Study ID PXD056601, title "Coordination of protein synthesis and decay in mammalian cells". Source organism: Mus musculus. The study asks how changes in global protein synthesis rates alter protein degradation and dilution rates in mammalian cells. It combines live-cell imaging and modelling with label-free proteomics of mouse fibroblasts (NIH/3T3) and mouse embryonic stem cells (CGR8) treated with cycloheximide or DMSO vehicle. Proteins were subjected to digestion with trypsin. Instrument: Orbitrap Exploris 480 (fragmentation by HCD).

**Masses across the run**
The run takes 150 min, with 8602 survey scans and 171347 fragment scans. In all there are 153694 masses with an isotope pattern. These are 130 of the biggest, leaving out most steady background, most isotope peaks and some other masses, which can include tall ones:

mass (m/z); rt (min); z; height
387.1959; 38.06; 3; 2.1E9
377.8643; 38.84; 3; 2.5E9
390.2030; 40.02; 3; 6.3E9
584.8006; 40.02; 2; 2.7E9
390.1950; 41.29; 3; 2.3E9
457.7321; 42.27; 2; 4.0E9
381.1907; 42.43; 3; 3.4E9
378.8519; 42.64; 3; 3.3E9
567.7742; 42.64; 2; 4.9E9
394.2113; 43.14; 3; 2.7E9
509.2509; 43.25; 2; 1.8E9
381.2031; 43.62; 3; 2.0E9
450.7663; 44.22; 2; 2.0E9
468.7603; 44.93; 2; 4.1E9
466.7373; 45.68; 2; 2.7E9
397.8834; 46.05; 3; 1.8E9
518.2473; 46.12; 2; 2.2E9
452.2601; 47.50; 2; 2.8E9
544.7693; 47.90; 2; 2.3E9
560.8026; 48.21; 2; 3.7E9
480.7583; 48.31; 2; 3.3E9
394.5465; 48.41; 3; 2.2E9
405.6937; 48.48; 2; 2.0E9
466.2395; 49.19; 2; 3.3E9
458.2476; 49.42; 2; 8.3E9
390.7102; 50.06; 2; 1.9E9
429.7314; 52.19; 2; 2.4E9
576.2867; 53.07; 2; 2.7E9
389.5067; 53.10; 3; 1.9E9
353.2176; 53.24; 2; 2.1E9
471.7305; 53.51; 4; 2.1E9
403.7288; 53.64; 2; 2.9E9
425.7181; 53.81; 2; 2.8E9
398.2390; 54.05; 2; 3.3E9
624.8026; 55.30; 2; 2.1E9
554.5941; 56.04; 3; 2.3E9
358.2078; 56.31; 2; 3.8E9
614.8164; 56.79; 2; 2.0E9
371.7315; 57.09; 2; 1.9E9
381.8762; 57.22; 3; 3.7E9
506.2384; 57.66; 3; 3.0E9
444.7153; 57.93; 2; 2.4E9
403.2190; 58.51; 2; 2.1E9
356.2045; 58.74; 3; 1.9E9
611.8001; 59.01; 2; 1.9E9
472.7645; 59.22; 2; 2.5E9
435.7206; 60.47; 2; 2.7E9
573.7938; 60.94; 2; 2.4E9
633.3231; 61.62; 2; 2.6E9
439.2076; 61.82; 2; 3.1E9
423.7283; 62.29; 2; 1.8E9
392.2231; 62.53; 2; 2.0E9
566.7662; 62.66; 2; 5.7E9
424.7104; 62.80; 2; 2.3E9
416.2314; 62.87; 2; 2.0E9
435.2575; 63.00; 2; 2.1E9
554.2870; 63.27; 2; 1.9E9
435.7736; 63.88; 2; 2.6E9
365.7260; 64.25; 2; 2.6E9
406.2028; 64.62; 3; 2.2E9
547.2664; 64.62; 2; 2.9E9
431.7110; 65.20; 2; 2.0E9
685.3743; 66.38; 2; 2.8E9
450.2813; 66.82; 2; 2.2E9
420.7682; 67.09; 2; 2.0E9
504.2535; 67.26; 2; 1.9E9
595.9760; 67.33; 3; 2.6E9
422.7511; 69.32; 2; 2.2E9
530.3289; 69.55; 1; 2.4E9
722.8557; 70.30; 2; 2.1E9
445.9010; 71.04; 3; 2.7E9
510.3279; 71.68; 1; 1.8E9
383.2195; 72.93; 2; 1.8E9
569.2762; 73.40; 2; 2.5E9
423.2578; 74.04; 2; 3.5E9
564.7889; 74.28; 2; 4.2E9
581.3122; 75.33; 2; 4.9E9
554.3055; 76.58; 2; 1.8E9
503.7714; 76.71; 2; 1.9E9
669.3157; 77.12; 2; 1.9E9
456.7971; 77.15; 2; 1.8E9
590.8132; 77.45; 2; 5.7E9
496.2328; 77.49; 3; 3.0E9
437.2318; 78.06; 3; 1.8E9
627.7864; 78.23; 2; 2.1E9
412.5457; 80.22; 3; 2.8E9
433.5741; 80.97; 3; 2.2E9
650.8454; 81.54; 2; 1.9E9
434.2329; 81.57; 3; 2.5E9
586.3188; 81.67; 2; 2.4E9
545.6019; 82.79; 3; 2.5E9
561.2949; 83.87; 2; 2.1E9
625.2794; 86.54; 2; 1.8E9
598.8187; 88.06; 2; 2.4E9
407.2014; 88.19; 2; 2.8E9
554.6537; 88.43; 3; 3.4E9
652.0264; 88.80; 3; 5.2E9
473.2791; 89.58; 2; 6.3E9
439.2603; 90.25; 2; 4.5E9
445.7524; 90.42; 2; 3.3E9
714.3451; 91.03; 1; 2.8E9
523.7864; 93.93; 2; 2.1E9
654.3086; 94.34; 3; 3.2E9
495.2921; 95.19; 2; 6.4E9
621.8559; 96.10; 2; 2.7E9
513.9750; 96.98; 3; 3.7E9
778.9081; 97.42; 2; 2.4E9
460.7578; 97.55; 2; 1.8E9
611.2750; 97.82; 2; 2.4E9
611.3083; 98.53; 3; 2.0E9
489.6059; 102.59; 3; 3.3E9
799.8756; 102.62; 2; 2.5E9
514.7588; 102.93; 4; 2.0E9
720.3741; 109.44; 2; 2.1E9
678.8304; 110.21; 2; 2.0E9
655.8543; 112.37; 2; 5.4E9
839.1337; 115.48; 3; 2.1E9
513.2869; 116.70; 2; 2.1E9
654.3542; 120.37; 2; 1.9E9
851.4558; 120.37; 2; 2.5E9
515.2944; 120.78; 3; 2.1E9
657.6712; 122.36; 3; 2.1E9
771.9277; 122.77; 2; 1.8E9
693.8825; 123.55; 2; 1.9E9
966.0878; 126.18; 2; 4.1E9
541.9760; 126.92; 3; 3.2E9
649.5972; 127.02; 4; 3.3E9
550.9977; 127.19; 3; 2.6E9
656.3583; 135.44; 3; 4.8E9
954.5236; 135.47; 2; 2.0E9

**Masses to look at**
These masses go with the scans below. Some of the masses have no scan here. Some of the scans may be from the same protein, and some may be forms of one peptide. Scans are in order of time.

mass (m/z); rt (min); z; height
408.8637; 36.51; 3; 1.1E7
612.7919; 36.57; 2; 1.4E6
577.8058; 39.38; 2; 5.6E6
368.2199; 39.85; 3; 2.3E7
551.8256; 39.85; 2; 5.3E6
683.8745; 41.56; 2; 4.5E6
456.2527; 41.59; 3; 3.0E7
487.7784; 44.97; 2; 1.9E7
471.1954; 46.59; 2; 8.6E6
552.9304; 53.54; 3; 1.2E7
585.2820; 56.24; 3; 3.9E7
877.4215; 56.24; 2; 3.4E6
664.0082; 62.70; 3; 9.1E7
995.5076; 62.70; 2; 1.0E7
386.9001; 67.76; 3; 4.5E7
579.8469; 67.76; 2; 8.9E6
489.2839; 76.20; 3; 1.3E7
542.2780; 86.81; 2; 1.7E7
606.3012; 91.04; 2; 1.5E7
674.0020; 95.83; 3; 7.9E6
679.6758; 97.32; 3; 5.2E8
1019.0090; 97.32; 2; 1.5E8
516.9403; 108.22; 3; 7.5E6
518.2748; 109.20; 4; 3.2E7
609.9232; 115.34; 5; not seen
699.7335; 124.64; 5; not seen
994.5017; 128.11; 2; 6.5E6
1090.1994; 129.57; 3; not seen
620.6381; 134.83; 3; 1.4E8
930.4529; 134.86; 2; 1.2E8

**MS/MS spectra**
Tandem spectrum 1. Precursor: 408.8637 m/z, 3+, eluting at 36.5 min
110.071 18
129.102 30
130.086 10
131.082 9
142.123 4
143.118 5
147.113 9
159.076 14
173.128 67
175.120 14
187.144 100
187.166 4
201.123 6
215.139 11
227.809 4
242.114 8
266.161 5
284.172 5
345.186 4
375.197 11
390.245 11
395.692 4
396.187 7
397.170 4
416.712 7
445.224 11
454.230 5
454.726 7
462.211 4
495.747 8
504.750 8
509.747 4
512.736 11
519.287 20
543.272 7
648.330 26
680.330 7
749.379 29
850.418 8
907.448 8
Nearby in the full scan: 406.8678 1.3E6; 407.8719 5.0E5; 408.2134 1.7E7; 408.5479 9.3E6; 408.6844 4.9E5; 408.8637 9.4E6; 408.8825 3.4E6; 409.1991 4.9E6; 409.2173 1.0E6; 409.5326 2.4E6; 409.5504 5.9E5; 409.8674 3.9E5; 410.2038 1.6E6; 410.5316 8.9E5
Ions assigned: y1 147.113; y2 284.172; y4 543.272; y5 680.330; y7++ 462.211; y8++ 512.736; b2 201.123; y1-H2O 129.102; y1-NH3 130.086; y2-H2O 266.161; y6-NH3++ 396.187; a2 173.128; imm H 110.071
Proposed sequence: SLTDQHC[+57.0215]VHK
Est. probability: 0.99
Could also be: none
Probable co-eluting peptide: TLTGTTEESKR (3+, m/z 408.21): y1 175.120; b2 215.139; y3 390.245; y4 519.287; y5 648.330; y6 749.379; y8 907.448

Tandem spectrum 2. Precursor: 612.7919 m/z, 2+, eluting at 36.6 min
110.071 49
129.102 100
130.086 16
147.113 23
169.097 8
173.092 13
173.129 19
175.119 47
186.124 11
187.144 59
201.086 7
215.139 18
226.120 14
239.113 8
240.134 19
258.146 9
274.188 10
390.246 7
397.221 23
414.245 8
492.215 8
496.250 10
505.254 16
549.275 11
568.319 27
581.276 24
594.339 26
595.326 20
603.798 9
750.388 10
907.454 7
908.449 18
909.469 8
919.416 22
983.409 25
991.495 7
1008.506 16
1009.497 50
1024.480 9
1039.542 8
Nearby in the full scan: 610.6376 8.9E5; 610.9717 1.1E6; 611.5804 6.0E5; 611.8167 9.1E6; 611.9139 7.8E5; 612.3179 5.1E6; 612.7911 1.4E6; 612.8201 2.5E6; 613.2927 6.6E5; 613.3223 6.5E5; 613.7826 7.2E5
Ions assigned: y1 147.113; y8 1024.480; y1-H2O 129.102; y1-NH3 130.086; a2 173.129; prec-H2O++ 603.798; imm H 110.071
Proposed sequence: SLTDQHC[+57.0215]VHK
Est. probability: 0.60
Could also be: none

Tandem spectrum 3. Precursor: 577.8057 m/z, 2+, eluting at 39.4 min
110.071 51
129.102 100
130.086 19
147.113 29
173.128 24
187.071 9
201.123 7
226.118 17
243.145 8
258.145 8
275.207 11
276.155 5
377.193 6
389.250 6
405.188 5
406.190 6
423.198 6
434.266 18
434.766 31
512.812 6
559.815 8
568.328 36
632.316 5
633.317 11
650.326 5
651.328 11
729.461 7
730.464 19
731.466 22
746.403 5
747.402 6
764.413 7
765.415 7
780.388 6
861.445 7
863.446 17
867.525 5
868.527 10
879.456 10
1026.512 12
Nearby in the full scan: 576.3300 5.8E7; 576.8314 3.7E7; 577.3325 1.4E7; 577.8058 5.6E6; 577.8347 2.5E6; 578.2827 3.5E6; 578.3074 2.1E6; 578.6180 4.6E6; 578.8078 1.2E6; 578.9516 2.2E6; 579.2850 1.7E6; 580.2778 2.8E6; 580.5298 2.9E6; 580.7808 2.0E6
Ions assigned: y1 147.113; y2 276.155; y8 863.446; y9 1026.512; b7 780.388; b8 879.456; y1-H2O 129.102; y1-NH3 130.086; y2-H2O 258.145; b8-H2O 861.445
Proposed sequence: KYSSTNVVEK
Est. probability: 0.99
Could also be: none
Probable co-eluting peptide: EGVHGGLINKK (2+, m/z 576.33): b2 187.071; y2 275.207; y3 389.250; b4 423.198; b7 650.326; y7 729.461

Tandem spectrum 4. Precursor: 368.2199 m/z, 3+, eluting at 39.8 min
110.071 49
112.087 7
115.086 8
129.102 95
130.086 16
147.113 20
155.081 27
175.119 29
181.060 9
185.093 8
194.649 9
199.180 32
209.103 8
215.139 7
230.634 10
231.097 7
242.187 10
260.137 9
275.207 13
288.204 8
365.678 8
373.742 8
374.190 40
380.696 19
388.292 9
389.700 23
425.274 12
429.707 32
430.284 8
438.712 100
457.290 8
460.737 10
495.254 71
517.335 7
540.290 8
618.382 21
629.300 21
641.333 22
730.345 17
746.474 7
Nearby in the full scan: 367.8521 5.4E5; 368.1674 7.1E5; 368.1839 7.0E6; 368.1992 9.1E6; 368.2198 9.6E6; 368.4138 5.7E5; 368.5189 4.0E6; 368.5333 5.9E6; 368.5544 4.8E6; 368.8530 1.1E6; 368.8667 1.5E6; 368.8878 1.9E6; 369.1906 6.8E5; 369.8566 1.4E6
Ions assigned: y1 147.113; y2 275.207; y3 388.292; y3++ 194.649; y4 517.335; y5 618.382; y6 746.474; y6++ 373.742; y7++ 430.284; y1-H2O 129.102; y1-NH3 130.086
Proposed sequence: ENLKTELKK
Est. probability: 0.90
Could also be: none

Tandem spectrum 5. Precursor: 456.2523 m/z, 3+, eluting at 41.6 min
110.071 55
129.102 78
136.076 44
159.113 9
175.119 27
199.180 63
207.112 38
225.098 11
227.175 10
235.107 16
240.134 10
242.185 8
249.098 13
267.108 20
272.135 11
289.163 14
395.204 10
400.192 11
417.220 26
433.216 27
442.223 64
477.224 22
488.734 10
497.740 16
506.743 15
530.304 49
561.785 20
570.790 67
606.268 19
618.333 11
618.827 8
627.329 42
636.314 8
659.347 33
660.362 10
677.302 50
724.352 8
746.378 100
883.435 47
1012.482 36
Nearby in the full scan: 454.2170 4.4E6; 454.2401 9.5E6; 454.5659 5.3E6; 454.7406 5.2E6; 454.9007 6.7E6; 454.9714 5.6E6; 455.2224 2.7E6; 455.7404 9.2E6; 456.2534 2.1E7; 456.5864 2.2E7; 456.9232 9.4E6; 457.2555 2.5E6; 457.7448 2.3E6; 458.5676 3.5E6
Ions assigned: y1 175.119; y2 289.163; y3 417.220; y4 530.304; y5 659.347; y6 746.378; y7 883.435; y7++ 442.223; y8 1012.482; y8++ 506.743; y9++ 570.790; y10++ 627.329; b2 227.175; y2-NH3 272.135; y3-NH3 400.192; y7-H2O++ 433.216; y8-H2O++ 497.740; y9-H2O++ 561.785; y10-H2O++ 618.333; a2 199.180; HS internal 225.098; LK internal 242.185; EH-H2O internal 249.098; EH internal 267.108; KEH internal 395.204; imm H 110.071
Proposed sequence: LLKEHSELQNR
Est. probability: 0.99
Could also be: none

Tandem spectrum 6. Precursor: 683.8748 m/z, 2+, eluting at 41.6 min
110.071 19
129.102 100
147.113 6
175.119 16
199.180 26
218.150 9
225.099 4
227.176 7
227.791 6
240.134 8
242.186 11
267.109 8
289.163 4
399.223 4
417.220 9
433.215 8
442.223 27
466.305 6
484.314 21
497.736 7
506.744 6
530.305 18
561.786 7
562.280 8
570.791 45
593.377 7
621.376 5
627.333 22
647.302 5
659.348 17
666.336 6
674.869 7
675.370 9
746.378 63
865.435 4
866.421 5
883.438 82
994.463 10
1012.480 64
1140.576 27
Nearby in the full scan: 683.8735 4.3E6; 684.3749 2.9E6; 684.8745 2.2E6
Same neutral mass as scan 5, at another charge and at about the same time. Recurring here: that scan's y5, y6, y7, y7++, y8, y8++, y9++ and y10++.
Ions assigned: y1 175.119; y2 289.163; y3 417.220; y4 530.305; y5 659.348; y6 746.378; y7 883.438; y7++ 442.223; y8 1012.480; y8++ 506.744; y9 1140.576; y9++ 570.791; y10++ 627.333; b2 227.176; b4 484.314; b5 621.376; y7-H2O 865.435; y7-H2O++ 433.215; y8-H2O 994.463; y8-H2O++ 497.736; y9-H2O++ 561.786; y9-NH3++ 562.280; b4-H2O 466.305; a2 199.180; a5 593.377; prec-H2O++ 674.869; HS internal 225.099; LK internal 242.186; EH internal 267.109; imm H 110.071; prec-H2O++ isotope 675.370
Proposed sequence: LLKEHSELQNR
Est. probability: 0.99
Could also be: none

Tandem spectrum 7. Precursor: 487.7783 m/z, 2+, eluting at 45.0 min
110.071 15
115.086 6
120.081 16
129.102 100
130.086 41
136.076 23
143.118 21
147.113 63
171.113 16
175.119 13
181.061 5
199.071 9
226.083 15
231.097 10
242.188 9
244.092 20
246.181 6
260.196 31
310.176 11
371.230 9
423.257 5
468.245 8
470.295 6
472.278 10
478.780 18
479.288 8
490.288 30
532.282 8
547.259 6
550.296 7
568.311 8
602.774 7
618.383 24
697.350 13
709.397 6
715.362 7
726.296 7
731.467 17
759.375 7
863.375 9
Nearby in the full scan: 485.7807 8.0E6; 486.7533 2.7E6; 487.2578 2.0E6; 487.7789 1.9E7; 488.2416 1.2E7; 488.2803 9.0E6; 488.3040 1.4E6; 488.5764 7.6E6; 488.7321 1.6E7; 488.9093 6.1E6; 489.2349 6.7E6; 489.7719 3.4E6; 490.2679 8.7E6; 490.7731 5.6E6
Compared with scan 4, this peptide measures about 128.10 Da lighter. Shared peaks include that scan's y1. Moved by the same mass: that scan's y3 to 260.196 (y2 here), y5 to 490.288 (y4 here), y6 to 618.383 (y5 here).
Ions assigned: y1 147.113; y2 260.196; y4 490.288; y5 618.383; y6 731.467; y7++ 423.257; b2 244.092; b6 715.362; y1-H2O 129.102; y1-NH3 130.086; y2-H2O 242.188; y3-H2O 371.230; y4-H2O 472.278; b2-H2O 226.083; b4-NH3 468.245; b5-H2O 568.311; b6-H2O 697.350; TE internal 231.097
Proposed sequence: ENLKTELK
Est. probability: 0.99
Could also be: none

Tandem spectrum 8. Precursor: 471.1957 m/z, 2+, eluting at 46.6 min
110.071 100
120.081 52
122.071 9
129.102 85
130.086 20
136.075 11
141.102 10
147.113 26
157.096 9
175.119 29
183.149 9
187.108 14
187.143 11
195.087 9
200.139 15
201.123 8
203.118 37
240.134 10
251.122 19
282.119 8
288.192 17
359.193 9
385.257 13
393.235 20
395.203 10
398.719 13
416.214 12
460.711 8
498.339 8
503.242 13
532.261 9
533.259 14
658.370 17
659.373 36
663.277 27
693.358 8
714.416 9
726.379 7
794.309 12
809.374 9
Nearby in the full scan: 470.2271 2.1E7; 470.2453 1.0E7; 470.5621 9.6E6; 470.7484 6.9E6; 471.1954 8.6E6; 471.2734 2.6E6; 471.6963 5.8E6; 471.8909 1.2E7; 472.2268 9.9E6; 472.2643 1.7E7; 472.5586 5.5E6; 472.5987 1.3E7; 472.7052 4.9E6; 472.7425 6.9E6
Ions assigned: y1 147.113; y3 359.193; y4 416.214; y5 503.242; y6 663.277; y7 794.309; y1-H2O 129.102; y1-NH3 130.086; a2 251.122; imm F 120.081
Proposed sequence: FMC[+57.0215]SGPDK
Est. probability: 0.99
Could also be: none
Probable co-eluting peptide: SGHC[+57.0215]IPLR (2+, m/z 470.24): y1 175.119; b3 282.119; y3 385.257; y4 498.339; y5 658.370

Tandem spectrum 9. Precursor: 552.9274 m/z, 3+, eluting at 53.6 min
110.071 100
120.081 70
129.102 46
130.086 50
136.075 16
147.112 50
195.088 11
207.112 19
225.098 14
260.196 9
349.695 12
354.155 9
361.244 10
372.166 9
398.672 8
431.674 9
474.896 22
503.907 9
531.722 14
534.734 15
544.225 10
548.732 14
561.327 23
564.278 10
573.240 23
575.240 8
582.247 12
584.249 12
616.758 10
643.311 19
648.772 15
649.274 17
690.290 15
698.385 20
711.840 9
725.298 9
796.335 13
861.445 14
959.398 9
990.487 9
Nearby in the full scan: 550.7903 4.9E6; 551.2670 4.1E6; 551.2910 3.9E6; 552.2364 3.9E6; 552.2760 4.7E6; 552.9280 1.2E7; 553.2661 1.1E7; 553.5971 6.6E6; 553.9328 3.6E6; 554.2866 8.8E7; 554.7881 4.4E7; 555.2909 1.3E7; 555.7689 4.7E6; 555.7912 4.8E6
Ions assigned: y1 147.112; y2 260.196; y3 361.244; y5 561.327; y6 698.385; y6++ 349.695; y7 861.445; y8 990.487; y9++ 564.278; y11++ 643.311; y12++ 711.840; y12+++ 474.896; y13+++ 503.907; b3 372.166; b7 796.335; b7++ 398.672; b8 959.398; b9++ 548.732; b10++ 584.249; b11++ 648.772; y1-H2O 129.102; y1-NH3 130.086; b3-H2O 354.155; b10-H2O++ 575.240; b12-H2O++ 690.290; a2 207.112; HG internal 195.088; SH internal 225.098; imm H 110.071; imm F 120.081; imm Y 136.075; b11++ isotope 649.274
Proposed sequence: FSHGTHEYHAETIK
Est. probability: 0.99
Could also be: none

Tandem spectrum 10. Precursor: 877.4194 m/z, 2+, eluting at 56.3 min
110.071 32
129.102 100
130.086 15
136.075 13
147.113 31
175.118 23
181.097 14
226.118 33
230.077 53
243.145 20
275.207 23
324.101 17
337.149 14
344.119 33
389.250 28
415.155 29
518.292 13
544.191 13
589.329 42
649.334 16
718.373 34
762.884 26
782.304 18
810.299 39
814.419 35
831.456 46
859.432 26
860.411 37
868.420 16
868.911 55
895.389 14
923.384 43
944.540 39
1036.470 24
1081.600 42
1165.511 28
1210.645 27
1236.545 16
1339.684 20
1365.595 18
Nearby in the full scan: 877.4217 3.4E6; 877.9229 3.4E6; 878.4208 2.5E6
Ions assigned: y1 147.113; y2 275.207; y3 389.250; y4 518.292; y5 589.329; y6 718.373; y7 831.456; y8 944.540; y9 1081.600; y10 1210.645; y11 1339.684; y13++ 762.884; b2 230.077; b3 344.119; b4 415.155; b7 810.299; b8 923.384; b9 1036.470; b10 1165.511; b11 1236.545; b12 1365.595; y1-H2O 129.102; y1-NH3 130.086; a7 782.304; a8 895.389; prec-H2O++ 868.420; prec-NH3++ 868.911; NK internal 243.145; imm H 110.071
Proposed sequence: NDNAEEHLLEAENKK
Est. probability: 0.99
Could also be: none

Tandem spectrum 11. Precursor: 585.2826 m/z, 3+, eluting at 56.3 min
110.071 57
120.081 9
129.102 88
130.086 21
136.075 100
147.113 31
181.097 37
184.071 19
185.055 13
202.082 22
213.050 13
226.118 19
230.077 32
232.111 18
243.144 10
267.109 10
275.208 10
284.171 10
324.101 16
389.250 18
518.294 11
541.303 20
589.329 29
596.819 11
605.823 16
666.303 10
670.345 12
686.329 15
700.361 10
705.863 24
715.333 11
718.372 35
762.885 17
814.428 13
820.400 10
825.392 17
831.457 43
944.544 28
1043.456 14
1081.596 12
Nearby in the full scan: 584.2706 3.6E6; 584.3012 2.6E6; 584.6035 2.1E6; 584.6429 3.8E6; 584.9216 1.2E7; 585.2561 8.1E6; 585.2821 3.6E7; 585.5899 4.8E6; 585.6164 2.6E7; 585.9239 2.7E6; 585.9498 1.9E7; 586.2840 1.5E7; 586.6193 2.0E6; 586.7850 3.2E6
The same neutral mass as scan 10, in a different charge state and at about the same time. The peaks in common include scan 10's y3, y4, y5, y6, y7, y8, y9 and y13++.
Ions assigned: y1 147.113; y2 275.208; y3 389.250; y4 518.294; y5 589.329; y6 718.372; y7 831.457; y8 944.544; y9 1081.596; y9++ 541.303; y10++ 605.823; y11++ 670.345; y12++ 705.863; y13++ 762.885; y14++ 820.400; b2 230.077; y1-H2O 129.102; y1-NH3 130.086; y6-H2O 700.361; y7-NH3 814.428; y10-H2O++ 596.819; b2-NH3 213.050; a2 202.082; NK internal 243.144; EH internal 267.109; imm H 110.071
Proposed sequence: NDNAEEHLLEAENKK
Est. probability: 0.99
Could also be: none

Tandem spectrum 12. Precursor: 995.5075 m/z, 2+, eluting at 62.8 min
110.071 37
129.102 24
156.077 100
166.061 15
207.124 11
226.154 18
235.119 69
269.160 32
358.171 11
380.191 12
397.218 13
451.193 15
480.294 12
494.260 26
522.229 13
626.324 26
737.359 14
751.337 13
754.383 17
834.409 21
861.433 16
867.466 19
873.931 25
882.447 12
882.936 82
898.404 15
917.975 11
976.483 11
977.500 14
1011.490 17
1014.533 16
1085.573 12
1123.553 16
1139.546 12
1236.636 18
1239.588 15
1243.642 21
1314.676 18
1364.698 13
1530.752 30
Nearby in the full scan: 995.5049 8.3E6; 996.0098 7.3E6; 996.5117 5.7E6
Ions assigned: y1 156.077; y2 269.160; y3 397.218; y5 626.324; y6 754.383; y7 867.466; y8 1014.533; y9 1085.573; y11 1243.642; y12 1314.676; y14 1530.752; y15++ 834.409; y16++ 882.936; b2 226.154; b10 976.483; b11 1123.553; b12 1236.636; b13 1364.698; b16++ 861.433; b17++ 917.975; y3-NH3 380.191; y6-NH3 737.359; y16-H2O++ 873.931; PH-CO internal 207.124; PH internal 235.119; QTQ internal 358.171; PHSE internal 451.193; PHSEA internal 522.229; imm H 110.071
Proposed sequence: PKPHSEAGTAFIQTQQLH
Est. probability: 0.99
Could also be: none

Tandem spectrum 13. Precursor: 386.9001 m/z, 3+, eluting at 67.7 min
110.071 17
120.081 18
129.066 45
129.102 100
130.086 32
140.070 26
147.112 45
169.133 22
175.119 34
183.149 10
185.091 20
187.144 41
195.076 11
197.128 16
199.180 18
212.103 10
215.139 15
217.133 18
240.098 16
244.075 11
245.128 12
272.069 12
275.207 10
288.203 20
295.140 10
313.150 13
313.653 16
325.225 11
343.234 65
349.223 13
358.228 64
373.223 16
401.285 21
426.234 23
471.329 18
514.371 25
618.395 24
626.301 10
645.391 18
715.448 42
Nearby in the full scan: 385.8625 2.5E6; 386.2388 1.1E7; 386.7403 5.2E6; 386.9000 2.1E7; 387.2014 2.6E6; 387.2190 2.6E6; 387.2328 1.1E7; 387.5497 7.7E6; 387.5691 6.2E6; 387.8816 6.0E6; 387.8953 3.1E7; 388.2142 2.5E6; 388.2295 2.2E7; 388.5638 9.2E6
Ions assigned: y1 147.112; y3 343.234; y4 471.329; y5 618.395; y6 715.448; y6++ 358.228; y1-H2O 129.102; y1-NH3 130.086; y3-H2O 325.225; b2-H2O 212.103; b3-H2O 313.150; b4-H2O 426.234; PFK internal 373.223; imm F 120.081
Proposed sequence: QTTLPFKPVK
Est. probability: 0.99
Could also be: none

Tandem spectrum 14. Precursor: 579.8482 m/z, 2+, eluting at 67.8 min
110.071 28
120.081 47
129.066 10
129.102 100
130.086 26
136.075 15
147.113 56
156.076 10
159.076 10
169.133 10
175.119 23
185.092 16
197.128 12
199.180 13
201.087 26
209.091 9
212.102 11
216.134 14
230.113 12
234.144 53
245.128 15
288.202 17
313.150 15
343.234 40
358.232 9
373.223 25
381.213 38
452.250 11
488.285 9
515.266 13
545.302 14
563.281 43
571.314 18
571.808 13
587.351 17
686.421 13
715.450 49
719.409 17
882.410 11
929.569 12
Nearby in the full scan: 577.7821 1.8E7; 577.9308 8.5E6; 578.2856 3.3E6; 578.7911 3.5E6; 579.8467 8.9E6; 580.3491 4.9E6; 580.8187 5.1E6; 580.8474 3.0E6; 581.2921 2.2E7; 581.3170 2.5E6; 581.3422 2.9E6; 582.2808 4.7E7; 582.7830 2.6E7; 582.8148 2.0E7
The same neutral mass as scan 13, in a different charge state and at about the same time. Shared peaks include scan 13's y1, y3, y6 and y6++.
Ions assigned: y1 147.113; y3 343.234; y6 715.450; y6++ 358.232; b2 230.113; y1-H2O 129.102; y1-NH3 130.086; b2-H2O 212.102; b3-H2O 313.150; PFK internal 373.223; imm F 120.081
Proposed sequence: QTTLPFKPVK
Est. probability: 0.90
Could also be: none

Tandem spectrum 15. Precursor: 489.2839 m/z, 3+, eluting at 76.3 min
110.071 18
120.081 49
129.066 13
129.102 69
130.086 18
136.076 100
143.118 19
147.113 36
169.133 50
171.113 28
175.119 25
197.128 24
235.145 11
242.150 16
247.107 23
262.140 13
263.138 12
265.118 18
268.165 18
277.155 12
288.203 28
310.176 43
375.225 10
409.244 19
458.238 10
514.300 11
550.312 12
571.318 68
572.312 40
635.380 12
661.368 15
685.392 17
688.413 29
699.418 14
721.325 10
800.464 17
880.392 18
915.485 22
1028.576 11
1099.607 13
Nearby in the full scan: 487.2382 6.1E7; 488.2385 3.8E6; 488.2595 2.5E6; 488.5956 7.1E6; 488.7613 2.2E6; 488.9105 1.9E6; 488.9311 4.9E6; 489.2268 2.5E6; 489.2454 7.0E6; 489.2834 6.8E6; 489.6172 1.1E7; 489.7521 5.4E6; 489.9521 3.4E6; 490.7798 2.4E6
Ions assigned: y1 175.119; y2 288.203; y4 514.300; y5 571.318; y6 699.418; y7 800.464; y8 915.485; y9 1028.576; y10 1099.607; y10++ 550.312; b2 197.128; b3 268.165; y5-H2O++ 277.155; a2 169.133; AVA internal 242.150
Proposed sequence: PVAVALDTKGPEIR
Est. probability: 0.99
Could also be: none

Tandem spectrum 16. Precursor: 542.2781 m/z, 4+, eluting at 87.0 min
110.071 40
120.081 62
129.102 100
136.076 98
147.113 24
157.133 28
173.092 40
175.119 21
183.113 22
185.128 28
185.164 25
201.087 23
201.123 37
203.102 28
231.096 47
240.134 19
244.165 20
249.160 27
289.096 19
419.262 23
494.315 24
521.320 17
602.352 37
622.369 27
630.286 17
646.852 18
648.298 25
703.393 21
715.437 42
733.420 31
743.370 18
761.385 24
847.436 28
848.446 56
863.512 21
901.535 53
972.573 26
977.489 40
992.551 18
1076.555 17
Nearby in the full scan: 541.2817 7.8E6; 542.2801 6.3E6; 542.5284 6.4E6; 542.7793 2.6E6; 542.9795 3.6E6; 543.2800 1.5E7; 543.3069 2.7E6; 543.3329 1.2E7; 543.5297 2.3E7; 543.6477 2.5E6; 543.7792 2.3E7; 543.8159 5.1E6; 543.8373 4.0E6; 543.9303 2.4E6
Ions assigned: y1 147.113; y4 419.262; y8 733.420; y9 848.446; y10 977.489; y11 1076.555; b6 648.298; b7 761.385; y1-H2O 129.102; y6-NH3 602.352; b2-H2O 240.134; b6-H2O 630.286; b7-H2O 743.370; imm F 120.081
Proposed sequence: EKGADFLVTEVEN[+0.9840]GGSLGSKK
Est. probability: 0.90
Could also be: none

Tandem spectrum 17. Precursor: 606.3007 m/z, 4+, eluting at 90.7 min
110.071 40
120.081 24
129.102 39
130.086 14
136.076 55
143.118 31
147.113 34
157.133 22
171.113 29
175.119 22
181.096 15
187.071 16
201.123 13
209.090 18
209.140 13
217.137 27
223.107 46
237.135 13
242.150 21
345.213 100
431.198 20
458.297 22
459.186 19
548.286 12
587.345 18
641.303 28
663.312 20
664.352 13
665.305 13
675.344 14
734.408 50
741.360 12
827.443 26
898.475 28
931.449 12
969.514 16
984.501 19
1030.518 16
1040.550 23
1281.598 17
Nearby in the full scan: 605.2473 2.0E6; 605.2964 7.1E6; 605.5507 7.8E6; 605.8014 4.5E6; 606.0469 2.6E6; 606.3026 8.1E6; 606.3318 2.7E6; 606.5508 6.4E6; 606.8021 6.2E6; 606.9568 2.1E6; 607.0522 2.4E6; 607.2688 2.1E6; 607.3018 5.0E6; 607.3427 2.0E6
Ions assigned: y1 147.113; y10 1281.598; y10++ 641.303; y12++ 741.360; y1-H2O 129.102; y1-NH3 130.086; a2 157.133; imm H 110.071; imm F 120.081
Proposed sequence: ALQSGEAGGGLSLPHAETHEFWK
Est. probability: 0.60
Could also be: none
Probable co-eluting peptide: AVAAAYTFLQR (2+, m/z 605.83): b2 171.113; y1 175.119; b3 242.150; y6 827.443; y7 898.475; y8 969.514; y9 1040.550

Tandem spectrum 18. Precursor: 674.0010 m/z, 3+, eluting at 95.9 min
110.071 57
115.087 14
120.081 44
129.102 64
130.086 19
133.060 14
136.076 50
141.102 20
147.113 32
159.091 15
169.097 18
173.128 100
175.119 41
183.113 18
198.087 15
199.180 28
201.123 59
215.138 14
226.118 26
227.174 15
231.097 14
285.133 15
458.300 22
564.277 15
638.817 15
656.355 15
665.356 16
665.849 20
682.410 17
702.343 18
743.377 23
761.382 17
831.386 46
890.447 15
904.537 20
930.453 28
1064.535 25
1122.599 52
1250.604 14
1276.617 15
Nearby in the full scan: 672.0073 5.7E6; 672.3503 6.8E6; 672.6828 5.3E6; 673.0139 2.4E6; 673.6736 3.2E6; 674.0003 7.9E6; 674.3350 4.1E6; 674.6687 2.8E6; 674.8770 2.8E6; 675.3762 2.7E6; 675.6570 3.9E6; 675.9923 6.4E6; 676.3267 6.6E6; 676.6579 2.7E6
Ions assigned: no ion series assigned
Proposed sequence: no reliable match

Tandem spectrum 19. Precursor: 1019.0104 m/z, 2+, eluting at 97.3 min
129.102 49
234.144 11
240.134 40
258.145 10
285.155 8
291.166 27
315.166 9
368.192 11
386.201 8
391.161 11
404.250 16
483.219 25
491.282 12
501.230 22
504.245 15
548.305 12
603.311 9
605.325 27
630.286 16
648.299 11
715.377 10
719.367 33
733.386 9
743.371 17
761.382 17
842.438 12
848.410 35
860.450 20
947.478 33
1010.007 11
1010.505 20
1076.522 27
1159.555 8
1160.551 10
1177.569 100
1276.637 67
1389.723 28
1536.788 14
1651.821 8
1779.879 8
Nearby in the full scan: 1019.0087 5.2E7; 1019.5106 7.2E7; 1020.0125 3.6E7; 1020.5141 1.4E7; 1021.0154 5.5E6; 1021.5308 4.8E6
Compared with scan 16, the neutral mass is about 129.08 Da lighter. The peaks in common include scan 16's b6 and b7. Moved by the same mass: that scan's y9 to 719.367 (y8 here), y10 to 848.410 (y9 here), y11 to 947.478 (y10 here).
Ions assigned: y2 234.144; y3 291.166; y4 404.250; y5 491.282; y6 548.305; y7 605.325; y8 719.367; y9 848.410; y10 947.478; y11 1076.522; y12 1177.569; y13 1276.637; y14 1389.723; y15 1536.788; y16 1651.821; y18 1779.879; b2 258.145; b3 315.166; b4 386.201; b5 501.230; b6 648.299; b7 761.382; b8 860.450; y1-H2O 129.102; y12-H2O 1159.555; y12-NH3 1160.551; b2-H2O 240.134; b4-H2O 368.192; b5-H2O 483.219; b6-H2O 630.286; b7-H2O 743.371; b8-H2O 842.438; a7 733.386; prec-H2O++ 1010.007; prec-NH3++ 1010.505; GADF internal 391.161
Proposed sequence: EKGADFLVTEVENGGSLGSK
Est. probability: 0.99
Could also be: none

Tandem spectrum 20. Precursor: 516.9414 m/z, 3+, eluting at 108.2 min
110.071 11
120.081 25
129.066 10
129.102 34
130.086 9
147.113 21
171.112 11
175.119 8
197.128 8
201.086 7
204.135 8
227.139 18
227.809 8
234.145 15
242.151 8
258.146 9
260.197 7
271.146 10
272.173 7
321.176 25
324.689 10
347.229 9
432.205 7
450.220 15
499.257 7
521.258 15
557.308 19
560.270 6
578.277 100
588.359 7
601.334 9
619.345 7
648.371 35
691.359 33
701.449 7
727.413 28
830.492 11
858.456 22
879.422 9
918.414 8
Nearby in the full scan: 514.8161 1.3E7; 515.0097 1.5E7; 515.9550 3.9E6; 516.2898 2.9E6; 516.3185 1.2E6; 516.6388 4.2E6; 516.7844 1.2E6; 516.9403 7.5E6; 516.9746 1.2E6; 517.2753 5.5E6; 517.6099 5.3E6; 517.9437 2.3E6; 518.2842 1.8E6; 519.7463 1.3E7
Ions assigned: y1 147.113; y2 234.145; y3 321.176; y4 450.220; y5 521.258; y6 578.277; y7 691.359; y9 879.422; b2 258.146; b4 557.308; b6 727.413; b7 858.456; y1-H2O 129.102; y1-NH3 130.086; y4-H2O 432.205; y6-H2O 560.270; GA internal 129.066; LG internal 171.112; AE internal 201.086; LGA internal 242.151
Proposed sequence: KEWLLGMLGAESSK
Est. probability: 0.99
Could also be: none

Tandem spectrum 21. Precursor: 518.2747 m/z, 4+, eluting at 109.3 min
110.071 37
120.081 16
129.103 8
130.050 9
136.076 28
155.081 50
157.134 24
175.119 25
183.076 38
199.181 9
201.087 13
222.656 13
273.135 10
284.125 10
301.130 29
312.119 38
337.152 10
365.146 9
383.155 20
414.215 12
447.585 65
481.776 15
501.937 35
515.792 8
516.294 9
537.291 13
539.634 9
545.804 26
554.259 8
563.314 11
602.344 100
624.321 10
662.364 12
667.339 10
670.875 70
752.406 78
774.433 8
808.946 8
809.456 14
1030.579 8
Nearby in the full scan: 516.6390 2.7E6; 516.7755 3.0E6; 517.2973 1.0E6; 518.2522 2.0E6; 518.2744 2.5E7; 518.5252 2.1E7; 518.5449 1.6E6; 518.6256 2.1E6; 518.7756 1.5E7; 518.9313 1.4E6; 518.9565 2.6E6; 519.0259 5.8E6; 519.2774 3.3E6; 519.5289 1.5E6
Ions assigned: y1 175.119; y3++ 222.656; y7++ 481.776; y8++ 545.804; y9++ 602.344; y10++ 670.875; y10+++ 447.585; y11++ 752.406; y11+++ 501.937; y12++ 808.946; y12+++ 539.634; y13+++ 563.314; b2 201.087; b3 312.119; b4 383.155; y8-NH3++ 537.291; y10-NH3++ 662.364; b2-H2O 183.076; b4-H2O 365.146; a3 284.125; YH-CO internal 273.135; YH internal 301.130; IYH internal 414.215; imm H 110.071; imm F 120.081; imm Y 136.076
Proposed sequence: EAE[-18.0106]AAIYHLQLFEELRR
Est. probability: 0.75
Could also be: none

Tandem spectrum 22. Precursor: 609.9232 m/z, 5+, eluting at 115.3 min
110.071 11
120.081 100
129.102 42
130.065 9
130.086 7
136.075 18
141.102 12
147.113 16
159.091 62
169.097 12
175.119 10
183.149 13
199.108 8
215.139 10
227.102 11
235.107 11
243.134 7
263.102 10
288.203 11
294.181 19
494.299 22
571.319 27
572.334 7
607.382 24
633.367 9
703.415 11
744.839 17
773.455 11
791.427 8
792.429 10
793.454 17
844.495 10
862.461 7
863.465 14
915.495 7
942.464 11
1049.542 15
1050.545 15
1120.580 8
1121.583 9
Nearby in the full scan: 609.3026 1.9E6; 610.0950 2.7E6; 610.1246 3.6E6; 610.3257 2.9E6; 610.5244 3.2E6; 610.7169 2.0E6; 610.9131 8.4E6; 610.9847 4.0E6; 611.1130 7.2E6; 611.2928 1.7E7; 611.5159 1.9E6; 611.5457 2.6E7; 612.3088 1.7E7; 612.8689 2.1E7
Against scan 15, the neutral mass is about 1579.75 Da heavier. The peaks in common include that scan's y1, y2, y5 and y8.
Ions assigned: y1 175.119; y2 288.203; y5 571.319; y8 915.495; y17+++ 633.367; y19+++ 703.415; imm F 120.081; imm Y 136.075
Proposed sequence: EATESFASDPILYRPVAVALDTKGPEIR
Est. probability: 0.60
Could also be: none

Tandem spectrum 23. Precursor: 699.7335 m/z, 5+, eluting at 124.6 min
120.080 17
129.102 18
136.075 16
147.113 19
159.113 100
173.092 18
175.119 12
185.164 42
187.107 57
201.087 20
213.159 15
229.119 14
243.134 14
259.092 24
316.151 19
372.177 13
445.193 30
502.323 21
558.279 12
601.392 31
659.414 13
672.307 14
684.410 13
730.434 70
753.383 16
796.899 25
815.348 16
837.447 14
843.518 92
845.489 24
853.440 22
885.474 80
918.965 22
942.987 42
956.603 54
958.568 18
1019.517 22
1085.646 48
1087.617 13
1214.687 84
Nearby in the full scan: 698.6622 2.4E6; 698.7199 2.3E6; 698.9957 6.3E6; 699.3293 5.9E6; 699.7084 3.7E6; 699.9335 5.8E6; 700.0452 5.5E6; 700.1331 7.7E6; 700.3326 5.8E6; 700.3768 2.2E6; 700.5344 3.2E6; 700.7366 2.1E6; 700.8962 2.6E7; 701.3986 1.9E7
Ions assigned: y1 175.119; y6 684.410; y9 1019.517; y14++ 753.383; y15++ 796.899; y16++ 853.440; y17++ 918.965; b2 201.087; b9 815.348; a2 173.092; imm Y 136.075
Proposed sequence: AEGSDVANAVLDGADC[+57.0215]IMLSGETAKGDYPLEAVR
Est. probability: 0.90
Could also be: none

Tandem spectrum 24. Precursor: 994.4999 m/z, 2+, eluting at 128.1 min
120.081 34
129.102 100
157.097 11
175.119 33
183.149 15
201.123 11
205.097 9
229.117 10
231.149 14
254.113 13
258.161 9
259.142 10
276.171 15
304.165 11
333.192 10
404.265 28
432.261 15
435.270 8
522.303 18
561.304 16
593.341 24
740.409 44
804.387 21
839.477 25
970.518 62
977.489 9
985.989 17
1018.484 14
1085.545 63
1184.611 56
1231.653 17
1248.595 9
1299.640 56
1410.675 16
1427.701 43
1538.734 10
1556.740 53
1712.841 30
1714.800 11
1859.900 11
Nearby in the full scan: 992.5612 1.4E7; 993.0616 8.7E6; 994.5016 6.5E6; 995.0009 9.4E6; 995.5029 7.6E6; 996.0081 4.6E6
Ions assigned: y1 175.119; y3 435.270; y4 522.303; y5 593.341; y6 740.409; y7 839.477; y8 970.518; y9 1085.545; y10 1184.611; y11 1299.640; y12 1427.701; y13 1556.740; y15 1712.841; y16 1859.900; b2 276.171; b3 333.192; b4 432.261; b5 561.304; b7 804.387; b9 1018.484; b11 1248.595; y12-NH3 1410.675; y13-H2O 1538.734; b2-H2O 258.161; b2-NH3 259.142; a4 404.265; prec-NH3++ 985.989; GV-CO internal 129.102; GV internal 157.097; VE-CO internal 201.123; FG internal 205.097; VE internal 229.117; FGV internal 304.165; imm F 120.081
Proposed sequence: KFGVEQDVDMVFASFIR
Est. probability: 0.99
Could also be: none

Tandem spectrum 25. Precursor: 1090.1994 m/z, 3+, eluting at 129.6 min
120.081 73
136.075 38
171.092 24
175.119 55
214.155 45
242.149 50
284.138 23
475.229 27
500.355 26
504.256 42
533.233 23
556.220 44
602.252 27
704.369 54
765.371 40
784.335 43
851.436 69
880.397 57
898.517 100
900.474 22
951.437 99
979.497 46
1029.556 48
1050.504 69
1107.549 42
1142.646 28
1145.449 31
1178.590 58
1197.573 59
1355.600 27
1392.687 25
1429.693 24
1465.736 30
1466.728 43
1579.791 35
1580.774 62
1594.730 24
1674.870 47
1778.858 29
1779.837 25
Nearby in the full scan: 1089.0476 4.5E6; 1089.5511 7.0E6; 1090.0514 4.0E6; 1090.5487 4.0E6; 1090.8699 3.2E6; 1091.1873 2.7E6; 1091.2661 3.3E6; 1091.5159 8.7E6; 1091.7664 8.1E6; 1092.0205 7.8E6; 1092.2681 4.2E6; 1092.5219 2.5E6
Ions assigned: y1 175.119; y4 500.355; y7 898.517; y8 1029.556; y9 1142.646; y14 1674.870; b14 1594.730; PGTNY internal 533.233; imm F 120.081; imm Y 136.075
Proposed sequence: SYNFHTGLDQQGFVPGTNYLMPWDIVIR
Est. probability: 0.60
Could also be: none
Probable co-eluting peptide: AGFAQPSGLALASEEPWSC[+57.0215]LFVADSESSTVR (3+, m/z 1090.52): b5 475.229; y7 765.371; y8 880.397; y9 951.437; y10 1050.504; y11 1197.573; b15 1429.693

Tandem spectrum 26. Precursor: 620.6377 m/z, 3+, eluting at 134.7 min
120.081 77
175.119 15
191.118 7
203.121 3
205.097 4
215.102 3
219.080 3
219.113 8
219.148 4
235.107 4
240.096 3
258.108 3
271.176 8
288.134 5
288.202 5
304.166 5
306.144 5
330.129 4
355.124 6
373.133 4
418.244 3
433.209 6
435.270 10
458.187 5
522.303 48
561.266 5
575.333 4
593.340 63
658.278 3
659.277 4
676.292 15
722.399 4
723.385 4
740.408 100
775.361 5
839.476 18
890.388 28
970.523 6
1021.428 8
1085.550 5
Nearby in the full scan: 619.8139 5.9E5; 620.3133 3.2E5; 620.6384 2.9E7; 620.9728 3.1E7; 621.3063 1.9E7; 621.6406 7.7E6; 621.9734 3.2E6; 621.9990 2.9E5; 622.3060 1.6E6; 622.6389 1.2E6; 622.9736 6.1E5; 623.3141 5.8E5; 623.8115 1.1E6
Against scan 24, the neutral mass is about 128.09 Da lighter. Recurring here: that scan's y1, y3, y4, y5, y6, y7, y8 and y9. Moved by the same mass: that scan's b3 to 205.097 (b2 here), b4 to 304.166 (b3 here), b5 to 433.209 (b4 here), b7 to 676.292 (b6 here), b9 to 890.388 (b8 here).
Ions assigned: y1 175.119; y2 288.202; y3 435.270; y4 522.303; y5 593.340; y6 740.408; y7 839.476; y8 970.523; y9 1085.550; b2 205.097; b3 304.166; b4 433.209; b5 561.266; b6 676.292; b7 775.361; b8 890.388; b9 1021.428; y2-NH3 271.176; y3-NH3 418.244; y5-H2O 575.333; y6-H2O 722.399; y6-NH3 723.385; b6-H2O 658.278; FA-CO internal 191.118; DV internal 215.102; FA internal 219.113; SF internal 235.107; EQ-H2O internal 240.096; EQ internal 258.108; FAS-H2O internal 288.134; FAS internal 306.144; DVD internal 330.129; EQD-H2O internal 355.124; EQD internal 373.133; QDVD internal 458.187; imm F 120.081
Proposed sequence: FGVEQDVDMVFASFIR
Est. probability: 0.99
Could also be: none

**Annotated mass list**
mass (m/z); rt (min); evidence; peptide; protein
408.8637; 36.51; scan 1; SLTDQHC[+57.0215]VHK; Smg8
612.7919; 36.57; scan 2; SLTDQHC[+57.0215]VHK (uncertain); Smg8, if the peptide is right
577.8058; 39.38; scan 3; KYSSTNVVEK; Bcap29
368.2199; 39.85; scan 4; ENLKTELKK; Bcap29
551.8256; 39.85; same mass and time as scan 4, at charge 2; ENLKTELKK; Bcap29
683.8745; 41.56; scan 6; LLKEHSELQNR; Bcap29
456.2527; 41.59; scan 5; LLKEHSELQNR; Bcap29
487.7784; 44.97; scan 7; ENLKTELK; Bcap29
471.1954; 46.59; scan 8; FMC[+57.0215]SGPDK; Smg8
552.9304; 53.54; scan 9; FSHGTHEYHAETIK; Pkm
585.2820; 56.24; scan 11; NDNAEEHLLEAENKK; Bcap29
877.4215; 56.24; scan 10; NDNAEEHLLEAENKK; Bcap29
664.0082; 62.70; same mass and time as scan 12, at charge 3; PKPHSEAGTAFIQTQQLH; Pkm
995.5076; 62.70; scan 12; PKPHSEAGTAFIQTQQLH; Pkm
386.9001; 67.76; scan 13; QTTLPFKPVK; Top2a
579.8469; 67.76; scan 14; QTTLPFKPVK; Top2a
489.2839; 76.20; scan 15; PVAVALDTKGPEIR; Pkm
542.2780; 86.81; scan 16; EKGADFLVTEVEN[+0.9840]GGSLGSKK; Pkm
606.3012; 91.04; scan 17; ALQSGEAGGGLSLPHAETHEFWK (uncertain); Smg8, if the peptide is right
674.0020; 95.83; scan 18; no label; -
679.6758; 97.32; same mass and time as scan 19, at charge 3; EKGADFLVTEVENGGSLGSK; Pkm
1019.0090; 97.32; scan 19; EKGADFLVTEVENGGSLGSK; Pkm
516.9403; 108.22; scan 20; KEWLLGMLGAESSK; Top2a
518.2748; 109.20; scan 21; EAE[-18.0106]AAIYHLQLFEELRR (uncertain); Pkm, if the peptide is right
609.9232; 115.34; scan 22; EATESFASDPILYRPVAVALDTKGPEIR (uncertain); Pkm, if the peptide is right
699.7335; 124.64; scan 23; AEGSDVANAVLDGADC[+57.0215]IMLSGETAKGDYPLEAVR; Pkm
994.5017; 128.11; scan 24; KFGVEQDVDMVFASFIR; Pkm
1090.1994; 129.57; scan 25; SYNFHTGLDQQGFVPGTNYLMPWDIVIR (uncertain); Smg8, if the peptide is right
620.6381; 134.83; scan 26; FGVEQDVDMVFASFIR; Pkm
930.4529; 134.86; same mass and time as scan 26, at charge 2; FGVEQDVDMVFASFIR; Pkm

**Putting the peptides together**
- Scans 1 and 8: 2 peptides of Nonsense-mediated mRNA decay factor SMG8 (Smg8, Q8VE18). These scans cover residues 570-579 and 859-866 of its 991 residues. Scans 2, 17 and 25 may belong here too.
- Scans 3, 4, 5, 6, 7, 10 and 11: 5 peptides of B-cell receptor-associated protein 29 (Bcap29, Q61334). These scans cover residues 72-81, 164-178, 184-192 and 221-231 of its 240 residues.
- Scans 9, 12, 15, 16, 19, 23, 24 and 26: 8 peptides of Pyruvate kinase PKM (Pkm, P52480). These scans cover residues 2-19, 76-89, 107-120, 187-207, 230-246 and 343-376 of its 531 residues. Scans 21 and 22 may belong here too.
- Scans 13, 14 and 20: 2 peptides of DNA topoisomerase 2-alpha (Top2a, Q01320). These scans cover residues 1033-1046 and 1273-1282 of its 1528 residues.